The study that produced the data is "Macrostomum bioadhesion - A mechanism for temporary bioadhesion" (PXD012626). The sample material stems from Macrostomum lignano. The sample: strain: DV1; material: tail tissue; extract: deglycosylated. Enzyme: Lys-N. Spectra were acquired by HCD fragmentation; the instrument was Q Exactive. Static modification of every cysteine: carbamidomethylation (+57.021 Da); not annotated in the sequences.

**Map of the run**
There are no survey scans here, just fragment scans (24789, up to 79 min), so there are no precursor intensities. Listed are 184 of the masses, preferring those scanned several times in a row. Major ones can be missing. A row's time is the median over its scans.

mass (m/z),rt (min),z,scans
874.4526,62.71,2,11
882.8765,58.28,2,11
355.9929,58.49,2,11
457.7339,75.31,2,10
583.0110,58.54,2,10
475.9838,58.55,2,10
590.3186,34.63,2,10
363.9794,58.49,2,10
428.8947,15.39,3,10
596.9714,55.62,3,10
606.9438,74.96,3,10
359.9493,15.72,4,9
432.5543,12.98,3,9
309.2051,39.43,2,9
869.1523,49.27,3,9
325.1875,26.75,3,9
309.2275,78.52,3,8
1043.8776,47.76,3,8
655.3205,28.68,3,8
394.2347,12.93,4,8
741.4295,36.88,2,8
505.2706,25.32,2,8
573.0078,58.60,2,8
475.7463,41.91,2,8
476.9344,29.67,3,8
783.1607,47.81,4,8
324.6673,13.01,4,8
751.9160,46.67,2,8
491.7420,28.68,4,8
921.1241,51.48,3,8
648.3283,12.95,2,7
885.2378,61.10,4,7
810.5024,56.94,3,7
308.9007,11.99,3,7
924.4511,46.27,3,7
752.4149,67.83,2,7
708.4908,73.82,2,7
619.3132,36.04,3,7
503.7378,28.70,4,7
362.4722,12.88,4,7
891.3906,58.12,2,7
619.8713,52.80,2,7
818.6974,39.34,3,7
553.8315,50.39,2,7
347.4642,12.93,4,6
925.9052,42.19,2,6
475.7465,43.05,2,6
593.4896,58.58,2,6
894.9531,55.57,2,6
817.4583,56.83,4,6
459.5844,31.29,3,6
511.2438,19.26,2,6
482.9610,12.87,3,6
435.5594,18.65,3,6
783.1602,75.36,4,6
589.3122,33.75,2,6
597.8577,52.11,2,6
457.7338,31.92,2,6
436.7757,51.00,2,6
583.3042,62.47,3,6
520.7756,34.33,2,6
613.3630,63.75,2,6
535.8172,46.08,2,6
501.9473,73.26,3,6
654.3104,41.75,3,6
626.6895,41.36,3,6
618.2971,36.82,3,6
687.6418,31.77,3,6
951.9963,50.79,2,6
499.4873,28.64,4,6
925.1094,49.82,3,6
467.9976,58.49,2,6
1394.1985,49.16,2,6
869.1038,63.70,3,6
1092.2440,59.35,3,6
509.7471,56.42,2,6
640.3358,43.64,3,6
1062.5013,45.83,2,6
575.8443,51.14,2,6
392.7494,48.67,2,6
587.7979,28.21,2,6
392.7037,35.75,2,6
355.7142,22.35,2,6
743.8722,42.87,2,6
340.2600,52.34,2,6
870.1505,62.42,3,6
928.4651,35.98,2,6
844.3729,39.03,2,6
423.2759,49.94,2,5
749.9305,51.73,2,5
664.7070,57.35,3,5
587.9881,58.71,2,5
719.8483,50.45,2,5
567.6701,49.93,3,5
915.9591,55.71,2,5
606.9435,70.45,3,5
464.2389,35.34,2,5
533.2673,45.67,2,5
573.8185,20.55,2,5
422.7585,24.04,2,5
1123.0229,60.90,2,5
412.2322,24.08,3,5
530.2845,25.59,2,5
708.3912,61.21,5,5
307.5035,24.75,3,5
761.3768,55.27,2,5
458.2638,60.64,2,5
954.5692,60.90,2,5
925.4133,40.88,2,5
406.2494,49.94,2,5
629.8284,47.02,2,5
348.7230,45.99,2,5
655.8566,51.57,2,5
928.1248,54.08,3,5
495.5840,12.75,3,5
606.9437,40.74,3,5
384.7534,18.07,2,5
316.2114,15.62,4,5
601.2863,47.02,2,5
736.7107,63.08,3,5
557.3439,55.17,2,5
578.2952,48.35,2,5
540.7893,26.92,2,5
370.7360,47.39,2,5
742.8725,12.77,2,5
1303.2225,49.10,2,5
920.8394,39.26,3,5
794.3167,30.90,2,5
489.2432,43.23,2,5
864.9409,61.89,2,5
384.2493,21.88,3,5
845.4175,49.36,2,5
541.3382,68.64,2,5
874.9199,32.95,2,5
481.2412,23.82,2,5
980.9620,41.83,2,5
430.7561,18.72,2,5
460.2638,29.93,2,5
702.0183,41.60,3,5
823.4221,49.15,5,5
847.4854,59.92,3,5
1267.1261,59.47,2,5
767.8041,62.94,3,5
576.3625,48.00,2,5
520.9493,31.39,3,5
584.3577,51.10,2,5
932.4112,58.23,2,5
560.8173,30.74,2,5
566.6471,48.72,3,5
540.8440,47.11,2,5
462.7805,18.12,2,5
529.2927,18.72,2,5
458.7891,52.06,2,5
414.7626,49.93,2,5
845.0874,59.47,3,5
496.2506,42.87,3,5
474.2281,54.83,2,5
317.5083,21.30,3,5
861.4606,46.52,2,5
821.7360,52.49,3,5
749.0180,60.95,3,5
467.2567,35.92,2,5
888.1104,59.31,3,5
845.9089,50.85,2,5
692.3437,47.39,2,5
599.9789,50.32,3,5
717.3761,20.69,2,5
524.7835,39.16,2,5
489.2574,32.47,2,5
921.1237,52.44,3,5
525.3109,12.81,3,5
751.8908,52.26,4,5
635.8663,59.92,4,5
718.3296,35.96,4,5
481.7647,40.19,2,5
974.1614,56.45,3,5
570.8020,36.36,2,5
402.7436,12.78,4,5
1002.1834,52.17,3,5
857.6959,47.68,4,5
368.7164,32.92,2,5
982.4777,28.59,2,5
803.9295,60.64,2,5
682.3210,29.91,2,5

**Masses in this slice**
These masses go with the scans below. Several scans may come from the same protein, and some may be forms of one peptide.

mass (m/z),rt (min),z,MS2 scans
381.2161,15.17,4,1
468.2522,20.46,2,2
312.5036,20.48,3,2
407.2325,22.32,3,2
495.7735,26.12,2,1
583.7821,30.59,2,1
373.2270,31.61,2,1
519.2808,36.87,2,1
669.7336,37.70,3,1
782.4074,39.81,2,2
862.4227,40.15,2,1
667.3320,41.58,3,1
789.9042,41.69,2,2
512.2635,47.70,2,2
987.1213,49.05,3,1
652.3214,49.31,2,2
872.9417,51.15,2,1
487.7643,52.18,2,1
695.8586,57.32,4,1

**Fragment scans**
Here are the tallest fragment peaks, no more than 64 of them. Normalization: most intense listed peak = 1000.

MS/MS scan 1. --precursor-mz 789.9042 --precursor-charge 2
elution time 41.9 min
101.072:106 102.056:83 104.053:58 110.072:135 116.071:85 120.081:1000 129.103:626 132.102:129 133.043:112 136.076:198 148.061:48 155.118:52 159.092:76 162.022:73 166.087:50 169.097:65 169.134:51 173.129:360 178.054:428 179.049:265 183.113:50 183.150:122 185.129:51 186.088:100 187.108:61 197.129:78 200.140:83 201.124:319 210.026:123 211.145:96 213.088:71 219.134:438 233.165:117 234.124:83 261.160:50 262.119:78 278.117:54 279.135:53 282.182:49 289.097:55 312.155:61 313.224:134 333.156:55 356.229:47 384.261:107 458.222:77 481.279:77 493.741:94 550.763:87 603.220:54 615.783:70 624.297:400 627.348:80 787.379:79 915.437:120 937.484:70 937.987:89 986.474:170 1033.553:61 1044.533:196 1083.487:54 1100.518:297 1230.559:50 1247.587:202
Identified fragments: 132.10 y1 +I, 219.13 y2 +S, 200.14 b2 +KA, 313.22 b3 +I, 384.26 b4 +A, 627.35 b6 +NE, 787.38 b7 +C, 915.44 b8 +Q, 458.22 b8++, 986.47 b9 +A, 493.74 b9++, 1100.52 b10 +N, 550.76 b10++, 1247.59 b11 +F, 624.30 b11++, 201.12 y2-H2O, 183.11 b2-NH3, 481.28 b5-NH3, 1083.49 b10-NH3, 1230.56 b11-NH3, 615.78 b11-NH3++, 185.13 AI internal, 186.09 AN internal, 233.17 FI-CO internal, 234.12 NF-CO internal, 261.16 FI internal, 262.12 NF internal, 289.10 CQ internal, 333.16 ANF internal, 101.07 imm(Q), 102.06 imm(E), 120.08 imm(F), 133.04 imm(C(cam))
Possible identities:
1) KAIANECQANFISI, very strong
From: Uncharacterized protein (BOX15_Mlig026283g2, A0A267GA04)

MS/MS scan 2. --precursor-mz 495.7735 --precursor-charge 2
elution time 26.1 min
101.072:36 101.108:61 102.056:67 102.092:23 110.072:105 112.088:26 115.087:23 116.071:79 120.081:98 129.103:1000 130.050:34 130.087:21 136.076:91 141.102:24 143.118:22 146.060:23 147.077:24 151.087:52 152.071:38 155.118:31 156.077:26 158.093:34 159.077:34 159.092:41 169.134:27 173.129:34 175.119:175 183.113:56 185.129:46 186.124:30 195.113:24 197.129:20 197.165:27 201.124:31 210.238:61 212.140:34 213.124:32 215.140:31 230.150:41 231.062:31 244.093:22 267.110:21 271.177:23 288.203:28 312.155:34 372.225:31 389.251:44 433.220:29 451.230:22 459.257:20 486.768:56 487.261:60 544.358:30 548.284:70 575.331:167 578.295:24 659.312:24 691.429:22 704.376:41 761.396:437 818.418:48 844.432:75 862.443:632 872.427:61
Identified fragments: 175.12 y1 +R, 288.20 y2 +L, 389.25 y3 +T, 575.33 y4 +W, 704.38 y5 +E, 761.40 y6 +G, 862.44 y7 +T, 230.15 b2 +KT, 158.09 y1-NH3, 271.18 y2-NH3, 372.23 y3-NH3, 844.43 y7-H2O, 212.14 b2-H2O, 213.12 b2-NH3, 101.11 a1, 486.77 precursor-H2O++, 487.26 precursor-NH3++, 159.08 TG internal, 197.13 TL-H2O internal, 215.14 TL internal, 102.06 imm(E), 112.09 imm(R-NH3), 159.09 imm(W)
Possible identities:
1) KTGEWTLR, very strong
From: Arginine kinase (BOX15_Mlig012848g1, A0A267GWT9)

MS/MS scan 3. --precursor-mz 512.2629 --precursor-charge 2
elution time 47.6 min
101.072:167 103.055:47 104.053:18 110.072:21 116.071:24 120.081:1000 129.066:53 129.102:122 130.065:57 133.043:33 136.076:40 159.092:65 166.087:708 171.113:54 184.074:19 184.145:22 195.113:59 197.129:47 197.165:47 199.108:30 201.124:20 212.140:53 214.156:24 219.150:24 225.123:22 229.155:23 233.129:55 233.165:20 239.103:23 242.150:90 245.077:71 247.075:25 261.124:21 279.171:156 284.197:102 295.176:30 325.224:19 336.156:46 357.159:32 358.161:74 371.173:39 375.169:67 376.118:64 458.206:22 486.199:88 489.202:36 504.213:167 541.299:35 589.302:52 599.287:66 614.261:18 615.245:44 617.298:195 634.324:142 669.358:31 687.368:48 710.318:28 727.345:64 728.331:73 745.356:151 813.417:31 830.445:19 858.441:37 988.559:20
Identified fragments: 166.09 y1 +F, 279.17 y2 +L, 375.17 b3 +KMD, 504.21 b4 +E, 617.30 b5 +L, 745.36 b6 +Q, 858.44 b7 +L, 357.16 b3-H2O, 486.20 b4-H2O, 599.29 b5-H2O, 727.35 b6-H2O, 728.33 b6-NH3, 589.30 a5, 830.45 a7, 214.16 LQ-CO internal, 242.15 LQ internal, 245.08 DE internal, 247.08 MD internal, 358.16 DEL internal, 376.12 MDE internal, 489.20 MDEL internal, 101.07 imm(Q), 104.05 imm(M), 120.08 imm(F)
Possible identities:
1) KMDELQLF, very strong
From: Uncharacterized protein (BOX15_Mlig026283g2, A0A267GA04)

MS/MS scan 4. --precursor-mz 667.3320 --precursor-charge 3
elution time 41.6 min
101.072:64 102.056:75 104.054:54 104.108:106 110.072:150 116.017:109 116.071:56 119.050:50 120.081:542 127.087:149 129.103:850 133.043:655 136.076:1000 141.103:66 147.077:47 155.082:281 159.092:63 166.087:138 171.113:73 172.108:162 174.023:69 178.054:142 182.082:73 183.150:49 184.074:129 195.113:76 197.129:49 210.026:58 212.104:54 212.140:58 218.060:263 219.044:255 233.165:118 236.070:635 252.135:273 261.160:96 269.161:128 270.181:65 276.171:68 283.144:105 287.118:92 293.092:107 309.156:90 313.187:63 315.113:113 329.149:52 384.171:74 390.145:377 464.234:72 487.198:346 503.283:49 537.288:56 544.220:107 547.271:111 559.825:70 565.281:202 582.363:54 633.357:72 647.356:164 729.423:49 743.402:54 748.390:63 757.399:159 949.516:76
Identified fragments: 236.07 y2 +CG, 293.09 y3 +G, 390.15 y4 +P, 487.20 y5 +P, 544.22 y6 +G, 276.17 b2 +KF, 464.23 b4 +GM, 565.28 b5 +T, 283.14 b5++, 647.36 b12++, 757.40 b14++ +YG, 218.06 y2-H2O, 547.27 b5-H2O, 748.39 b14-H2O++, 537.29 a5, 127.09 GP-CO internal, 155.08 GP internal, 195.11 PP internal, 233.17 LF-CO internal, 252.14 GPP internal, 261.16 LF internal, 270.18 GVL internal, 309.16 GPPG internal, 313.19 PSK internal, 315.11 PGC internal, 582.36 PSKGVL internal, 104.05 imm(M), 120.08 imm(F), 133.04 imm(C(cam)), 136.08 imm(Y)
Possible identities:
1) KFGMTPSKGVLFYGPPGCG, very strong
From: Uncharacterized protein (BOX15_Mlig026283g2, A0A267GA04)

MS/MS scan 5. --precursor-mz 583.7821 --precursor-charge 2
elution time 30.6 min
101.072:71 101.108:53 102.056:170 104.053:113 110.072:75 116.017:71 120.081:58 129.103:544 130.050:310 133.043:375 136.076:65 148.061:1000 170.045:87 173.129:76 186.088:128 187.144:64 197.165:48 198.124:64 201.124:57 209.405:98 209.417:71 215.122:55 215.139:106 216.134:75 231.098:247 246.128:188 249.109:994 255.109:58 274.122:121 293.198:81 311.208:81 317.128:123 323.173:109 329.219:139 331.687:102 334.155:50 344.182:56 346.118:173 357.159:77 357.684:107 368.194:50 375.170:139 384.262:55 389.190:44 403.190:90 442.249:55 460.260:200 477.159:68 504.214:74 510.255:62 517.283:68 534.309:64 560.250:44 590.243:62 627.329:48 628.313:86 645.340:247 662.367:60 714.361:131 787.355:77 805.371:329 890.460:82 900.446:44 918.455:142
Identified fragments: 148.06 y1 +E, 249.11 y2 +T, 216.13 b2 +KS, 329.22 b3 +I, 460.26 b4 +M, 517.28 b5 +G, 645.34 b6 +Q, 323.17 b6++, 805.37 b7 +C, 403.19 b7++, 918.46 b8 +L, 510.26 b9++ +T, 130.05 y1-H2O, 231.10 y2-H2O, 344.18 y3-H2O, 504.21 y4-H2O, 198.12 b2-H2O, 311.21 b3-H2O, 442.25 b4-H2O, 627.33 b6-H2O, 628.31 b6-NH3, 787.36 b7-H2O, 900.45 b8-H2O, 101.11 a1, 890.46 a8, 173.13 SI-CO internal, 186.09 GQ internal, 187.14 LT-CO internal, 201.12 SI internal, 215.14 LT internal, 246.13 CL-CO internal, 274.12 CL internal, 317.13 MGQ internal, 346.12 GQC internal, 357.16 CLT-H2O internal, 375.17 CLT internal, 477.16 MGQC internal, 101.07 imm(Q), 102.06 imm(E), 104.05 imm(M), 133.04 imm(C(cam))
Possible identities:
1) KSIMGQCLTE, very strong
From: Arginine kinase (BOX15_Mlig012848g1, A0A267GWT9)

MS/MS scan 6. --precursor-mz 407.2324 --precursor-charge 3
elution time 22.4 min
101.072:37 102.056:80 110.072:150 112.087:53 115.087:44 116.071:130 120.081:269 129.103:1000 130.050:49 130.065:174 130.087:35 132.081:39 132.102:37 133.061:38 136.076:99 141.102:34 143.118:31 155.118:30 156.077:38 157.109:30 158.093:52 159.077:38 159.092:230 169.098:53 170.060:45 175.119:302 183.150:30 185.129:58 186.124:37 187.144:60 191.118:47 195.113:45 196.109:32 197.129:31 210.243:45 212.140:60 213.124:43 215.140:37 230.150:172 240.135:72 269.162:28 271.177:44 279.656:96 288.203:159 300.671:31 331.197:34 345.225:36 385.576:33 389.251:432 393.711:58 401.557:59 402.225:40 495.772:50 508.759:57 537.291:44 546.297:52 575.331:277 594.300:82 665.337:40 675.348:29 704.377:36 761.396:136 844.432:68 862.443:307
Compared with scan 2, this peptide measures about 229.14 Da heavier. Recurring here: scan 2's b2, y1, y2, y3, y4, y5, y6 and y7.
Identified fragments: 175.12 y1 +R, 288.20 y2 +L, 389.25 y3 +T, 575.33 y4 +W, 704.38 y5 +E, 761.40 y6 +G, 862.44 y7 +T, 495.77 y8++ +K, 546.30 y9++ +T, 230.15 b2 +KT, 157.11 y1-H2O, 158.09 y1-NH3, 271.18 y2-NH3, 186.12 y3-H2O++, 279.66 y4-NH3++, 844.43 y7-H2O, 537.29 y9-H2O++, 212.14 b2-H2O, 213.12 b2-NH3, 401.56 precursor-NH3+++, 159.08 TG internal, 187.14 TL-CO internal, 197.13 TL-H2O internal, 215.14 TL internal, 331.20 TKT internal, 102.06 imm(E), 112.09 imm(R-NH3), 159.09 imm(W)
Possible identities:
1) KTKTGEWTLR, very strong
From: Arginine kinase (BOX15_Mlig012848g1, A0A267GWT9)

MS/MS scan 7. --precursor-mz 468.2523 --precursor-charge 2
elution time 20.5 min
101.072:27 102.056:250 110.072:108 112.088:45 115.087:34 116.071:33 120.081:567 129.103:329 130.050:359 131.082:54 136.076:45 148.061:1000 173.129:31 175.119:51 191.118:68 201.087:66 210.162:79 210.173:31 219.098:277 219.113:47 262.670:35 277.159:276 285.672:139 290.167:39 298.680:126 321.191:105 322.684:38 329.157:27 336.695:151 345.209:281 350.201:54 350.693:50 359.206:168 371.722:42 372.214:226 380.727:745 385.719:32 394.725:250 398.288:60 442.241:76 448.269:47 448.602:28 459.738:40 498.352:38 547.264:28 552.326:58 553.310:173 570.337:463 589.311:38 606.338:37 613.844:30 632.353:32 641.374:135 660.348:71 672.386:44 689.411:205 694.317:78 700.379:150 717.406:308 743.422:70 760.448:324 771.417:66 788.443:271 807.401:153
Identified fragments: 148.06 y1 +E, 219.10 y2 +A, 694.32 y6, 807.40 y7 +L, 398.29 b3 +KLR, 570.34 b5 +GD, 285.67 b5++, 717.41 b6 +F, 359.21 b6++, 788.44 b7 +A, 394.73 b7++, 130.05 y1-H2O, 201.09 y2-H2O, 552.33 b5-H2O, 553.31 b5-NH3, 277.16 b5-NH3++, 700.38 b6-NH3, 350.20 b6-H2O++, 350.69 b6-NH3++, 771.42 b7-NH3, 385.72 b7-H2O++, 689.41 a6, 760.45 a7, 459.74 precursor-NH3++, 191.12 FA-CO internal, 219.11 FA internal, 329.16 RGD internal, 442.24 LRGD internal, 102.06 imm(E), 112.09 imm(R-NH3), 120.08 imm(F)
Possible identities:
1) KLRGDFAE, very strong
From: Arginine kinase (BOX15_Mlig012848g1, A0A267GWT9)

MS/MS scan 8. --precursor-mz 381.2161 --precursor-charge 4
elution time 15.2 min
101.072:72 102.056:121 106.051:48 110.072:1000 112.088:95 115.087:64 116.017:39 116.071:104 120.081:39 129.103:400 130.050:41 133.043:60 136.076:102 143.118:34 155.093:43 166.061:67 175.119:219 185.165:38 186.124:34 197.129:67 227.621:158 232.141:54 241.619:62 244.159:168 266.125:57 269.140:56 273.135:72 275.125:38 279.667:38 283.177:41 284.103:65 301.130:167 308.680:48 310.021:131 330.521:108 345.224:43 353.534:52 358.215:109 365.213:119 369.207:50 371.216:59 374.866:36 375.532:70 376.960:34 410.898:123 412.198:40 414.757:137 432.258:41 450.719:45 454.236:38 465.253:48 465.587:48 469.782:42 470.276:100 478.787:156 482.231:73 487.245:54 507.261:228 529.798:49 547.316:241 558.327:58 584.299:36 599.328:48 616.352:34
Identified fragments: 175.12 y1 +R, 244.16 y4++ +VGR, 616.35 y5 +E, 308.68 y5++, 358.22 y6++ +V, 414.76 y7++ +L, 478.79 y8++ +Q, 547.32 y9++ +H, 365.21 y9+++, 410.90 y10+++ +H, 465.25 y11+++ +Y, 371.22 y3-NH3, 599.33 y5-NH3, 469.78 y8-H2O++, 412.20 b3-NH3, 376.96 precursor-NH3++++, 266.13 HQ internal, 273.14 YH-CO internal, 275.13 HH internal, 301.13 YH internal, 101.07 imm(Q), 102.06 imm(E), 110.07 imm(H), 112.09 imm(R-NH3), 136.08 imm(Y), 465.59 y11+++ iso1
Possible identities:
1) KYHHQLVEVGRR, very strong
From: VWFA domain-containing protein (BOX15_Mlig008915g5, A0A267GYC0)

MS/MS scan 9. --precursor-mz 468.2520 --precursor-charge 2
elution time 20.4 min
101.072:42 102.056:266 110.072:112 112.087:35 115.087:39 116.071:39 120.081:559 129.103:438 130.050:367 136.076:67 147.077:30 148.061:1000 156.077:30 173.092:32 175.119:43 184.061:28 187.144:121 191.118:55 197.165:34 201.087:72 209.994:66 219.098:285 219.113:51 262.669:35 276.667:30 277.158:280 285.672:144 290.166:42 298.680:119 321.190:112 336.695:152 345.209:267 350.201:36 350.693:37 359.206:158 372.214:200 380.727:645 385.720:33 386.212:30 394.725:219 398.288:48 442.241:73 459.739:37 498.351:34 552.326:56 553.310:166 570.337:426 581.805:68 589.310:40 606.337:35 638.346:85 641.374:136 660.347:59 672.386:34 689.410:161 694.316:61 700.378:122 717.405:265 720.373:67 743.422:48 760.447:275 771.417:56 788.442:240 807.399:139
Same precursor as scan 7 and at about the same time. Shared peaks include scan 7's b6, b6++, b7, b7++, y1, y2, y6 and y7.
Identified fragments: 148.06 y1 +E, 219.10 y2 +A, 694.32 y6, 807.40 y7 +L, 398.29 b3 +KLR, 570.34 b5 +GD, 285.67 b5++, 717.41 b6 +F, 359.21 b6++, 788.44 b7 +A, 394.73 b7++, 130.05 y1-H2O, 201.09 y2-H2O, 552.33 b5-H2O, 553.31 b5-NH3, 276.67 b5-H2O++, 277.16 b5-NH3++, 700.38 b6-NH3, 350.20 b6-H2O++, 350.69 b6-NH3++, 771.42 b7-NH3, 385.72 b7-H2O++, 386.21 b7-NH3++, 689.41 a6, 760.45 a7, 459.74 precursor-NH3++, 191.12 FA-CO internal, 219.11 FA internal, 442.24 LRGD internal, 102.06 imm(E), 112.09 imm(R-NH3), 120.08 imm(F)
Possible identities:
1) KLRGDFAE, very strong
From: Arginine kinase (BOX15_Mlig012848g1, A0A267GWT9)

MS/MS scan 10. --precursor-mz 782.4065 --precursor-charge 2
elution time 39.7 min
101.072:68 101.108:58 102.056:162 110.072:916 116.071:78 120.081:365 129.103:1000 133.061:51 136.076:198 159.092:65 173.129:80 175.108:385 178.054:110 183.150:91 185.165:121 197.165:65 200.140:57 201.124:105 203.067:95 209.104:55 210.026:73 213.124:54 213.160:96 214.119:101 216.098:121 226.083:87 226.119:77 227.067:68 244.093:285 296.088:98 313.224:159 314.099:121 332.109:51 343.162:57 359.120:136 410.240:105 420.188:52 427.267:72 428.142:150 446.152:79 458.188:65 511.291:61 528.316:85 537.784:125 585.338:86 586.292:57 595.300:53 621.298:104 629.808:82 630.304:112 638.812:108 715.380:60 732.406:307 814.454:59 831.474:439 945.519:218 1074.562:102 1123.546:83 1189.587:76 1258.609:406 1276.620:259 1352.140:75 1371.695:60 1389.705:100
Identified fragments: 175.11 y2 +VG, 200.14 b2 +KA, 313.22 b3 +I, 427.27 b4 +N, 528.32 b5 +T, 585.34 b6 +G, 732.41 b7 +F, 831.47 b8 +V, 945.52 b9 +N, 1074.56 b10 +E, 537.78 b10++, 1189.59 b11 +D, 595.30 b11++, 1276.62 b12 +S, 638.81 b12++, 1389.71 b13 +L, 410.24 b4-NH3, 511.29 b5-NH3, 715.38 b7-NH3, 814.45 b8-NH3, 586.29 b11-H2O++, 1258.61 b12-H2O, 629.81 b12-H2O++, 630.30 b12-NH3++, 1371.70 b13-H2O, 101.11 a1, 173.13 SL-CO internal, 185.17 LV-CO internal, 201.12 SL internal, 203.07 DS internal, 213.16 LV internal, 214.12 VN internal, 216.10 NT internal, 226.08 NE-H2O internal, 244.09 NE internal, 314.10 EDS-H2O internal, 332.11 EDS internal, 343.16 VNE internal, 359.12 NED internal, 420.19 NTGF internal, 446.15 NEDS internal, 458.19 VNED internal, 102.06 imm(E), 120.08 imm(F)
Possible identities:
1) KAINTGFVNEDSLVG, very strong
From: Arginine kinase (BOX15_Mlig012848g1, A0A267GWT9)

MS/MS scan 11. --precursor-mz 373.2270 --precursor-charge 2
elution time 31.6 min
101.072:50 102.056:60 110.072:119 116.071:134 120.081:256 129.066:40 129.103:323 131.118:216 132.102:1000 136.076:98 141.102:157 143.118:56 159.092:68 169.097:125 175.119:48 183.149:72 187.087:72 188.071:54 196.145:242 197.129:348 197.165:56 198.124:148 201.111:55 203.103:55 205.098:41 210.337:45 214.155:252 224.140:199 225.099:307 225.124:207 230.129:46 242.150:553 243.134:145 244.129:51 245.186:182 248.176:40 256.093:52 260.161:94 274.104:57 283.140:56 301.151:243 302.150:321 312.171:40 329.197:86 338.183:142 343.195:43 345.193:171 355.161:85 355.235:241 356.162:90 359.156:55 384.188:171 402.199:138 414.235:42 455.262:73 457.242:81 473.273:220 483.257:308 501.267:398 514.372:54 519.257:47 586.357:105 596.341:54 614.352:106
Identified fragments: 132.10 y1 +L, 245.19 y2 +L, 301.15 b3 +KGD, 402.20 b4 +T, 501.27 b5 +V, 614.35 b6 +L, 169.10 b2-NH3, 283.14 b3-H2O, 384.19 b4-H2O, 483.26 b5-H2O, 596.34 b6-H2O, 473.27 a5, 586.36 a6, 256.09 GDT-H2O internal, 274.10 GDT internal
Possible identities:
1) KGDTVLL, moderate
From: Uncharacterized protein (BOX15_Mlig026283g2, A0A267GA04), if the peptide is right

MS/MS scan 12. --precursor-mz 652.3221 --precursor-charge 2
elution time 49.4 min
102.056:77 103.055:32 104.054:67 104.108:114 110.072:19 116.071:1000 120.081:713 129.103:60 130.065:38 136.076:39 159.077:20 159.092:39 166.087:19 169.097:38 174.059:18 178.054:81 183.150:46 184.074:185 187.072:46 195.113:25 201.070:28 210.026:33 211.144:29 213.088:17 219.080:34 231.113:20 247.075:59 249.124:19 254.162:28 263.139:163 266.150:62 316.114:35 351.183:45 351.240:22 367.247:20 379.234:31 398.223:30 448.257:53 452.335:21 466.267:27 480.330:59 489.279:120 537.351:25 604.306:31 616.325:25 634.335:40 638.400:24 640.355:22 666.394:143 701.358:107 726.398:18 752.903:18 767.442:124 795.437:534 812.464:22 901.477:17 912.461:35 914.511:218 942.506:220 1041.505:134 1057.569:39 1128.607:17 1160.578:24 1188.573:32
Identified fragments: 116.07 y1 +P, 263.14 y2 +F, 1057.57 y9, 247.08 b2 +MD, 726.40 b6, 912.46 b8 +GE, 1041.51 b9 +E, 1188.57 b10 +F, 942.51 y8-H2O, 219.08 a2, 1160.58 a10, 159.08 GE-CO internal, 187.07 GE internal, 213.09 DP internal, 254.16 PR internal, 316.11 GEE internal, 367.25 PRL internal, 480.33 PRLL internal, 537.35 PRLLG internal, 666.39 PRLLGE internal, 102.06 imm(E), 104.05 imm(M), 120.08 imm(F)
Possible identities:
1) MDPRLLGEEFP, very strong
From: Arginine kinase (BOX15_Mlig012848g1, A0A267GWT9)

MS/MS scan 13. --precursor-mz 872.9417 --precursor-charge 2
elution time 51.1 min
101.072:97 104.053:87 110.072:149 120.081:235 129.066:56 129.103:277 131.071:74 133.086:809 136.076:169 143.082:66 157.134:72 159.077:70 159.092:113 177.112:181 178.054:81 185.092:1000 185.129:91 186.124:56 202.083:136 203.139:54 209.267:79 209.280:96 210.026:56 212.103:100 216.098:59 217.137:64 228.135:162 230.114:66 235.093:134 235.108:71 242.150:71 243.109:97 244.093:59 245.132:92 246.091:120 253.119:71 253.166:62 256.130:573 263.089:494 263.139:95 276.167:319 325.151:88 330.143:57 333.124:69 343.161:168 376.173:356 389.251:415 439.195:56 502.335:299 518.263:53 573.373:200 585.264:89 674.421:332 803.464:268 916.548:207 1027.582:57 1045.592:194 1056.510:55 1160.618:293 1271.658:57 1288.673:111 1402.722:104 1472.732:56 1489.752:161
Identified fragments: 276.17 y2 +RT, 389.25 y3 +L, 502.34 y4 +I, 573.37 y5 +A, 674.42 y6 +T, 803.46 y7 +E, 916.55 y8 +L, 1045.59 y9 +E, 1160.62 y10 +D, 1288.67 y11 +Q, 1402.72 y12 +N, 1489.75 y13 +S, 185.09 b2 +(+42.01)-AA, 256.13 b3 +A, 343.16 b4 +S, 585.26 b6 +NQ, 1027.58 y9-H2O, 1271.66 y11-NH3, 1472.73 y13-NH3, 325.15 b4-H2O, 439.20 b5-H2O, 228.14 a3, 143.08 AA internal, 157.13 AI-CO internal, 159.08 AS internal, 185.13 AI internal, 202.08 SN internal, 212.10 AAS-H2O internal, 216.10 QD-CO internal, 230.11 AAS internal, 243.11 NQ internal, 244.09 QD internal, 330.14 SNQ internal, 101.07 imm(Q)
Possible identities:
1) (+42.01)-AAASNQDELETAILRT, very strong
From: Uncharacterized protein (BOX15_Mlig026283g2, A0A267GA04)

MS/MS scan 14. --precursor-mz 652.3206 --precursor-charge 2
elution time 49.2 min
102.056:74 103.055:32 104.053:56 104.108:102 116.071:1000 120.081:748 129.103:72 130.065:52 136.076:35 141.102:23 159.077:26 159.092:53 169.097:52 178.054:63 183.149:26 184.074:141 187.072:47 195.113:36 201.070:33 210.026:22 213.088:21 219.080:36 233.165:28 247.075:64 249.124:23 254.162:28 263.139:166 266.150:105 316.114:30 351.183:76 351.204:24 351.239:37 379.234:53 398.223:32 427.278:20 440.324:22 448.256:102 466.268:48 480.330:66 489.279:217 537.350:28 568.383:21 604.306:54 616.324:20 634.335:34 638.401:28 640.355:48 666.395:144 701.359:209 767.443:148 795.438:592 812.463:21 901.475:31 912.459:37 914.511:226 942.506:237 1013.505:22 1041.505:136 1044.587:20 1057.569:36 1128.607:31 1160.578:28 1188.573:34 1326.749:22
Identified fragments: 116.07 y1 +P, 263.14 y2 +F, 1057.57 y9, 247.08 b2 +MD, 912.46 b8, 1041.51 b9 +E, 1188.57 b10 +F, 942.51 y8-H2O, 219.08 a2, 1013.51 a9, 1160.58 a10, 159.08 GE-CO internal, 187.07 GE internal, 213.09 DP internal, 254.16 PR internal, 316.11 GEE internal, 480.33 PRLL internal, 537.35 PRLLG internal, 666.40 PRLLGE internal, 102.06 imm(E), 104.05 imm(M), 120.08 imm(F)
Possible identities:
1) MDPRLLGEEFP, weak
From: Arginine kinase (BOX15_Mlig012848g1, A0A267GWT9), if the peptide is right

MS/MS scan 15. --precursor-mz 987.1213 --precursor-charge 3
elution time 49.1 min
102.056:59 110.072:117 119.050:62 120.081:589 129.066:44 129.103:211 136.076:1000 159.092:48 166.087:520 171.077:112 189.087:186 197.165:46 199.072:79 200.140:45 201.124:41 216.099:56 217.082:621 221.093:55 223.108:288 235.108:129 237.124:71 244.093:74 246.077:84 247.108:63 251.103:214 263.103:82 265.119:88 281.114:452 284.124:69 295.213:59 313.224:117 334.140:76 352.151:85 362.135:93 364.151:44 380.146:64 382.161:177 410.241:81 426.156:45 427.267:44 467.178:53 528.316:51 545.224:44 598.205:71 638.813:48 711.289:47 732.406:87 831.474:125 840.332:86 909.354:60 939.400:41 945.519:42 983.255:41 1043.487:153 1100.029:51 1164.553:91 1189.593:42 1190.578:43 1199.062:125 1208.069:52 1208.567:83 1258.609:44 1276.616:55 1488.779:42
Relative to scan 10, this peptide measures about 1395.54 Da heavier. Shared peaks include that scan's b4, b5, b7, b8, b9, b11, b12 and b12++.
Identified fragments: 166.09 y1 +F, 281.11 y2 +D, 382.16 y3 +T, 545.22 y4 +Y, 200.14 b2 +KA, 313.22 b3 +I, 427.27 b4 +N, 528.32 b5 +T, 732.41 b7 +GF, 831.47 b8 +V, 945.52 b9 +N, 1189.59 b11 +ED, 1276.62 b12 +S, 638.81 b12++, 1488.78 b14 +LV, 1043.49 b20++, 1100.03 b21++ +L, 1164.55 b22++ +E, 1208.07 b23++ +S, 263.10 y2-H2O, 364.15 y3-H2O, 295.21 b3-H2O, 410.24 b4-NH3, 1258.61 b12-H2O, 1199.06 b23-H2O++, 129.07 AG internal, 189.09 ES-CO internal, 199.07 ES-H2O internal, 201.12 SL internal, 216.10 NT internal, 217.08 ES internal, 223.11 SY-CO internal, 237.12 YT-CO internal, 244.09 NE internal, 247.11 YT-H2O internal, 251.10 SY internal, 265.12 YT internal, 334.14 SYT-H2O internal, 352.15 SYT internal, 362.14 ESY-H2O internal, 380.15 ESY internal, 426.16 GCHA internal, 467.18 SYTD internal, 102.06 imm(E), 110.07 imm(H), 120.08 imm(F), 136.08 imm(Y), 1208.57 b23++ iso1
Possible identities:
1) KAINTGFVNEDSLVGCHAGDLESYTDF, very strong
From: Arginine kinase (BOX15_Mlig012848g1, A0A267GWT9)

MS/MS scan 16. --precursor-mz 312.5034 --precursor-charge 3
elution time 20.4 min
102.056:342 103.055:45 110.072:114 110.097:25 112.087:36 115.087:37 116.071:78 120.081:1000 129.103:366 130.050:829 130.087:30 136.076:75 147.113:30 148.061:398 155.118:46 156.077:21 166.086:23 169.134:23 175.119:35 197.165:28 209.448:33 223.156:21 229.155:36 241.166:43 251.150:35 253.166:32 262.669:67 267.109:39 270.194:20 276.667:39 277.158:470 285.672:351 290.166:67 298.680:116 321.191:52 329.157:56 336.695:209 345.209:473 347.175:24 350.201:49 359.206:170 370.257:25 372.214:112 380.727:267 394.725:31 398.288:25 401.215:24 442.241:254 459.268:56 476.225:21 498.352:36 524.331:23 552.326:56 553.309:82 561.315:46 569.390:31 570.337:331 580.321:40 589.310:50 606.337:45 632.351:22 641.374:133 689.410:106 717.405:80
Same neutral mass as scan 9, at another charge and at about the same time. The peaks in common include scan 9's b3, b5, b5++, b6, b6++, b7++ and y1.
Identified fragments: 148.06 y1 +E, 398.29 b3 +KLR, 570.34 b5 +GD, 285.67 b5++, 717.41 b6 +F, 359.21 b6++, 394.73 b7++ +A, 130.05 y1-H2O, 552.33 b5-H2O, 553.31 b5-NH3, 276.67 b5-H2O++, 277.16 b5-NH3++, 350.20 b6-H2O++, 689.41 a6, 270.19 LR internal, 329.16 RGD internal, 442.24 LRGD internal, 476.23 RGDF internal, 102.06 imm(E), 112.09 imm(R-NH3), 120.08 imm(F)
Possible identities:
1) KLRGDFAE, very strong
From: Arginine kinase (BOX15_Mlig012848g1, A0A267GWT9)

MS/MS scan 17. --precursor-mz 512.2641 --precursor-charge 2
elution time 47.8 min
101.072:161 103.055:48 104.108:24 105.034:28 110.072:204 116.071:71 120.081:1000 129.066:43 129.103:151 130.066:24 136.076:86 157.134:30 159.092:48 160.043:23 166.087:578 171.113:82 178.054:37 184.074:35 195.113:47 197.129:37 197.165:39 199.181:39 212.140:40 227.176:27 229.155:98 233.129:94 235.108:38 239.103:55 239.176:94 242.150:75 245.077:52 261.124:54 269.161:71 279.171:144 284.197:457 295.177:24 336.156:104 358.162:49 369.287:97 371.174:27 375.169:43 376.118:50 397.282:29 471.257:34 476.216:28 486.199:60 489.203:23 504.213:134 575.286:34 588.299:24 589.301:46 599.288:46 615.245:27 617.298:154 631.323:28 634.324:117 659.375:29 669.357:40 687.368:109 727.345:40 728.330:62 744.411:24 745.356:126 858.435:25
The same precursor as scan 3 and at about the same time. The peaks in common include scan 3's b3, b4, b5, b6, b7, y1 and y2.
Identified fragments: 166.09 y1 +F, 279.17 y2 +L, 375.17 b3 +KMD, 504.21 b4 +E, 617.30 b5 +L, 745.36 b6 +Q, 858.44 b7 +L, 486.20 b4-H2O, 599.29 b5-H2O, 727.35 b6-H2O, 728.33 b6-NH3, 476.22 a4, 589.30 a5, 242.15 LQ internal, 245.08 DE internal, 358.16 DEL internal, 376.12 MDE internal, 489.20 MDEL internal, 101.07 imm(Q), 120.08 imm(F)
Possible identities:
1) KMDELQLF, very strong
From: Uncharacterized protein (BOX15_Mlig026283g2, A0A267GA04)

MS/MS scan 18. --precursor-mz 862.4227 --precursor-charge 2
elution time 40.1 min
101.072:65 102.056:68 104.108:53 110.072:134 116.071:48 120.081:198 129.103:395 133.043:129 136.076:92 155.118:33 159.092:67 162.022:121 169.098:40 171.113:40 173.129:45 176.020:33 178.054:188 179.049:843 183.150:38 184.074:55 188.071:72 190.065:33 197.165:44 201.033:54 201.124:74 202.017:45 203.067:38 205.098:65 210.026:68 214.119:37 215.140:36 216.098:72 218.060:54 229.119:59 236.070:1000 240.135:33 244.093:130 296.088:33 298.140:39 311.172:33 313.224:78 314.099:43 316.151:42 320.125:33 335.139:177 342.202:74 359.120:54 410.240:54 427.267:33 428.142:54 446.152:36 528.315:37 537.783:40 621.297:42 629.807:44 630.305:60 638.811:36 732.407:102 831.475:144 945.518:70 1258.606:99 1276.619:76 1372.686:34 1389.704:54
Against scan 10, the neutral mass is about 160.03 Da heavier. Recurring here: scan 10's b5, b7, b8, b9, b10++, b12, b12++ and b13. Moved by the same mass: that scan's y2 to 335.14 (y3 here).
Identified fragments: 179.05 y1 +C, 236.07 y2 +G, 335.14 y3 +V, 313.22 b3 +KAI, 427.27 b4 +N, 528.32 b5 +T, 732.41 b7 +GF, 831.48 b8 +V, 945.52 b9 +N, 537.78 b10++ +E, 1276.62 b12 +DS, 638.81 b12++, 1389.70 b13 +L, 218.06 y2-H2O, 410.24 b4-NH3, 1258.61 b12-H2O, 629.81 b12-H2O++, 630.31 b12-NH3++, 1372.69 b13-NH3, 173.13 SL-CO internal, 201.12 SL internal, 203.07 DS internal, 205.10 GF internal, 214.12 VN internal, 216.10 NT internal, 244.09 NE internal, 298.14 DSL-H2O internal, 316.15 DSL internal, 359.12 NED internal, 446.15 NEDS internal, 102.06 imm(E), 120.08 imm(F), 133.04 imm(C(cam))
Possible identities:
1) KAINTGFVNEDSLVGC, very strong
From: Arginine kinase (BOX15_Mlig012848g1, A0A267GWT9)

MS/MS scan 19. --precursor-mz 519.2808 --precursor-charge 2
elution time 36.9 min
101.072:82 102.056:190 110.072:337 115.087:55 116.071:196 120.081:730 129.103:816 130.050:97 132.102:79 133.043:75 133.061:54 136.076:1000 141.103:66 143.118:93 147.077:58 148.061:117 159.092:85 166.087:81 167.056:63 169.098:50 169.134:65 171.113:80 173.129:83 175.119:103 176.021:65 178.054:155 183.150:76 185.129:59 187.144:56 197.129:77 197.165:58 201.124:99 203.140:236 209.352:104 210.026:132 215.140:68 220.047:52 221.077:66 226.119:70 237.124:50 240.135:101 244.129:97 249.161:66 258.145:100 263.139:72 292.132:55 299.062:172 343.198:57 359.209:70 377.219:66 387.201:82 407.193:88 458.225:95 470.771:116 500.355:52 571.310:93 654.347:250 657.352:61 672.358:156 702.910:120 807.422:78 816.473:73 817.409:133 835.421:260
Identified fragments: 203.14 y2 +IA, 244.13 b2 +KD, 343.20 b3 +V, 458.23 b4 +D, 571.31 b5 +L, 672.36 b6 +T, 835.42 b7 +Y, 185.13 y2-H2O, 226.12 b2-H2O, 654.35 b6-H2O, 817.41 b7-H2O, 807.42 a7, 136.08 imm(Y)
Possible identities:
1) KDVDLTYIA, very strong
From: Uncharacterized protein (BOX15_Mlig026283g2, A0A267GA04)

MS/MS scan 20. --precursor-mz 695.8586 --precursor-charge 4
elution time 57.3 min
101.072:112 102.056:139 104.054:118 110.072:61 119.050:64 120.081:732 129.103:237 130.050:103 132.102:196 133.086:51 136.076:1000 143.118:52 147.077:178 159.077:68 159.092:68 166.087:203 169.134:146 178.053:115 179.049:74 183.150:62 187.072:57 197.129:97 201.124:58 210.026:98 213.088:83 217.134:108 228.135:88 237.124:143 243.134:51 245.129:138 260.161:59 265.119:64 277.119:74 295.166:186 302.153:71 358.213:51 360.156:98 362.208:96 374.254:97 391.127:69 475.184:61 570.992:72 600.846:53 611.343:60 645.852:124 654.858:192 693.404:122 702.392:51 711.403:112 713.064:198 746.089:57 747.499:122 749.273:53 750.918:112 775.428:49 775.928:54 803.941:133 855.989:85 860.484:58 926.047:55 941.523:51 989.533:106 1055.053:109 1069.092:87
Identified fragments: 132.10 y1 +L, 295.17 y2 +Y, 747.50 b6, 374.25 b6++, 611.34 b10++, 654.86 b11++ +S, 711.40 b12++ +I, 775.43 b13++ +Q, 803.94 b14++ +G, 860.48 b15++ +L, 989.53 b18++ +SGN, 1055.05 b19++ +M, 645.85 b11-H2O++, 702.39 b12-H2O++, 201.12 SI internal, 217.13 PF-CO internal, 237.12 TY-CO internal, 245.13 PF internal, 265.12 TY internal, 277.12 FE internal, 358.21 LPF internal, 360.16 PFD internal, 475.18 PFDD internal, 101.07 imm(Q), 102.06 imm(E), 104.05 imm(M), 110.07 imm(H), 120.08 imm(F), 136.08 imm(Y), 775.93 b13++ iso1
Possible identities:
1) KRIHVLPFDDSIQGLSGNMFETYL, strong
From: a variant or close relative of Uncharacterized protein (BOX15_Mlig026283g2, A0A267GA04)

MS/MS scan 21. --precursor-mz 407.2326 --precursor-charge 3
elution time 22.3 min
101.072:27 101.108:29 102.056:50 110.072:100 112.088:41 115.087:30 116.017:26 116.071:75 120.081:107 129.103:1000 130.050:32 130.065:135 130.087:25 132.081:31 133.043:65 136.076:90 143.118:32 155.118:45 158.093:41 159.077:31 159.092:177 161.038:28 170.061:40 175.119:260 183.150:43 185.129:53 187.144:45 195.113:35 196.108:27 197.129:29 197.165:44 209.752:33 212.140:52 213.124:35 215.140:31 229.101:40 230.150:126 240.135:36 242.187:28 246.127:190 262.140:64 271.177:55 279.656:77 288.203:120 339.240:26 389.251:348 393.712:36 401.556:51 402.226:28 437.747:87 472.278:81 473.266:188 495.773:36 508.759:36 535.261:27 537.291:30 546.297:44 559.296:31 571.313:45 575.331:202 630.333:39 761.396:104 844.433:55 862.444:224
Same precursor as scan 6 and at about the same time. The peaks in common include scan 6's y1, y2, y3, y4, y6, y7, y8++ and y9++.
Identified fragments: 175.12 y1 +R, 288.20 y2 +L, 389.25 y3 +T, 575.33 y4 +W, 761.40 y6 +GE, 862.44 y7 +T, 495.77 y8++ +K, 546.30 y9++ +T, 230.15 b2 +KT, 158.09 y1-NH3, 271.18 y2-NH3, 279.66 y4-NH3++, 844.43 y7-H2O, 537.29 y9-H2O++, 212.14 b2-H2O, 213.12 b2-NH3, 101.11 a1, 401.56 precursor-NH3+++, 102.06 imm(E), 112.09 imm(R-NH3), 159.09 imm(W)
Possible identities:
1) KTKTGEWTLR, very strong
From: Arginine kinase (BOX15_Mlig012848g1, A0A267GWT9)

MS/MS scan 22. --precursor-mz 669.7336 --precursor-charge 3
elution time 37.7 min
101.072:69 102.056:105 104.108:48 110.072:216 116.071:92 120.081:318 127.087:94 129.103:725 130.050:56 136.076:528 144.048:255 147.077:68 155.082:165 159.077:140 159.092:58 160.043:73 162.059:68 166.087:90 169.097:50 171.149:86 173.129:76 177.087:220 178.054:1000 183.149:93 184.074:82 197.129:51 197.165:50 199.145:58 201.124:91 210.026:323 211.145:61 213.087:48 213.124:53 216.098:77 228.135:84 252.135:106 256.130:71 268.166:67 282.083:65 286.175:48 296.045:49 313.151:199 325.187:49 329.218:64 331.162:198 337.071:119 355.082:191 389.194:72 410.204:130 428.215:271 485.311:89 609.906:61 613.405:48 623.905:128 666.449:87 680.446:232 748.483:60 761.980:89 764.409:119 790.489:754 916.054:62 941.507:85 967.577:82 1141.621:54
Identified fragments: 177.09 y2 +TG, 331.16 y4 +PG, 428.22 y5 +P, 329.22 b3 +KSI, 485.31 b5 +GV, 613.41 b6 +K, 623.91 b12++, 680.45 b13++ +L, 761.98 b14++ +Y, 790.49 b15++ +G, 916.05 b18++ +PPG, 159.08 y2-H2O, 216.10 y3-H2O, 313.15 y4-H2O, 410.20 y5-H2O, 252.14 GPP internal, 256.13 PGT internal, 136.08 imm(Y)
Possible identities:
1) KSIGVKPPRGILLYGPPGTG, strong
From: Uncharacterized protein (BOX15_Mlig026283g2, A0A267GA04)

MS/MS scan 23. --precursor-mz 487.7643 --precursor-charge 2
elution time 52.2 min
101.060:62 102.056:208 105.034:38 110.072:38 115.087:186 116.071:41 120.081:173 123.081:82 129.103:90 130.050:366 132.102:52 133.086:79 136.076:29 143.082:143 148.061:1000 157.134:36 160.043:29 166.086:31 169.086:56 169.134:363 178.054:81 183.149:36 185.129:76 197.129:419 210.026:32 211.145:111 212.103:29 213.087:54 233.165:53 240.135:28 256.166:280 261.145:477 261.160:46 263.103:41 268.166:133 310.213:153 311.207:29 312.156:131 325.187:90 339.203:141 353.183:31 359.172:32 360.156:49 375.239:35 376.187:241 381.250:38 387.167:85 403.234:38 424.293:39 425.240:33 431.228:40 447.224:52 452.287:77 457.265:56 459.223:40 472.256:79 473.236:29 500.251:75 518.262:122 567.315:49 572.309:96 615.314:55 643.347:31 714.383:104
Identified fragments: 148.06 y1 +E, 261.15 y2 +I, 457.27 y4 +PV, 143.08 b2 +AA, 256.17 b3 +L, 403.23 b4 +F, 518.26 b5 +D, 615.31 b6 +P, 714.38 b7 +V, 130.05 y1-H2O, 500.25 b5-H2O, 115.09 a2, 375.24 a4, 157.13 AL-CO internal, 169.13 PV-CO internal, 185.13 AL internal, 197.13 PV internal, 213.09 DP internal, 233.17 LF-CO internal, 261.16 LF internal, 263.10 FD internal, 310.21 PVI internal, 312.16 DPV internal, 360.16 FDP internal, 376.19 LFD internal, 425.24 DPVI internal, 447.22 ALFD internal, 459.22 FDPV internal, 102.06 imm(E), 120.08 imm(F)
Possible identities:
1) AALFDPVIE, very strong
From: Arginine kinase (BOX15_Mlig012848g1, A0A267GWT9)

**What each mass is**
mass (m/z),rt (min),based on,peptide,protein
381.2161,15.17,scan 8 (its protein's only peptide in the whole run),KYHHQLVEVGRR,VWFA domain-containing protein (A0A267GYC0) (rests on one peptide)
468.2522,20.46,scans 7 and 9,KLRGDFAE,Arginine kinase (A0A267GWT9)
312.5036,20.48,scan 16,KLRGDFAE,Arginine kinase (A0A267GWT9)
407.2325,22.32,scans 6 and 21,KTKTGEWTLR,Arginine kinase (A0A267GWT9)
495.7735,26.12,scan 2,KTGEWTLR,Arginine kinase (A0A267GWT9)
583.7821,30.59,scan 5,KSIMGQCLTE,Arginine kinase (A0A267GWT9)
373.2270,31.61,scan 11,KGDTVLL (uncertain),"Uncharacterized protein (A0A267GA04), if the peptide is right"
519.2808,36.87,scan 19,KDVDLTYIA,Uncharacterized protein (A0A267GA04)
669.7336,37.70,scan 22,KSIGVKPPRGILLYGPPGTG,Uncharacterized protein (A0A267GA04)
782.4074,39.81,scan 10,KAINTGFVNEDSLVG,Arginine kinase (A0A267GWT9)
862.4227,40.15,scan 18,KAINTGFVNEDSLVGC,Arginine kinase (A0A267GWT9)
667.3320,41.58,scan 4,KFGMTPSKGVLFYGPPGCG,Uncharacterized protein (A0A267GA04)
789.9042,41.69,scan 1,KAIANECQANFISI,Uncharacterized protein (A0A267GA04)
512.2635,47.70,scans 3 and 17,KMDELQLF,Uncharacterized protein (A0A267GA04)
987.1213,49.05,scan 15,KAINTGFVNEDSLVGCHAGDLESYTDF,Arginine kinase (A0A267GWT9)
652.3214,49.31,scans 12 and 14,MDPRLLGEEFP,Arginine kinase (A0A267GWT9)
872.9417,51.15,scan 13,(+42.01)-AAASNQDELETAILRT,Uncharacterized protein (A0A267GA04)
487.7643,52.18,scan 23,AALFDPVIE,Arginine kinase (A0A267GWT9)
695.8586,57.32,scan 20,KRIHVLPFDDSIQGLSGNMFETYL,a variant or close relative of Uncharacterized protein (A0A267GA04)

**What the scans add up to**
- Scans 1, 3, 4, 13, 17, 19, 20 and 22: 7 peptides of Uncharacterized protein (BOX15_Mlig026283g2, A0A267GA04) or of its close relatives. Scan 11 may belong here too.
- Scans 2, 5, 6, 7, 9, 10, 12, 15, 16, 18, 21 and 23: 9 peptides of Arginine kinase (BOX15_Mlig012848g1, A0A267GWT9). These scans cover residues 10-20, 27-36, 46-91 and 111-118 of its 367 residues. Scan 14 may belong here too.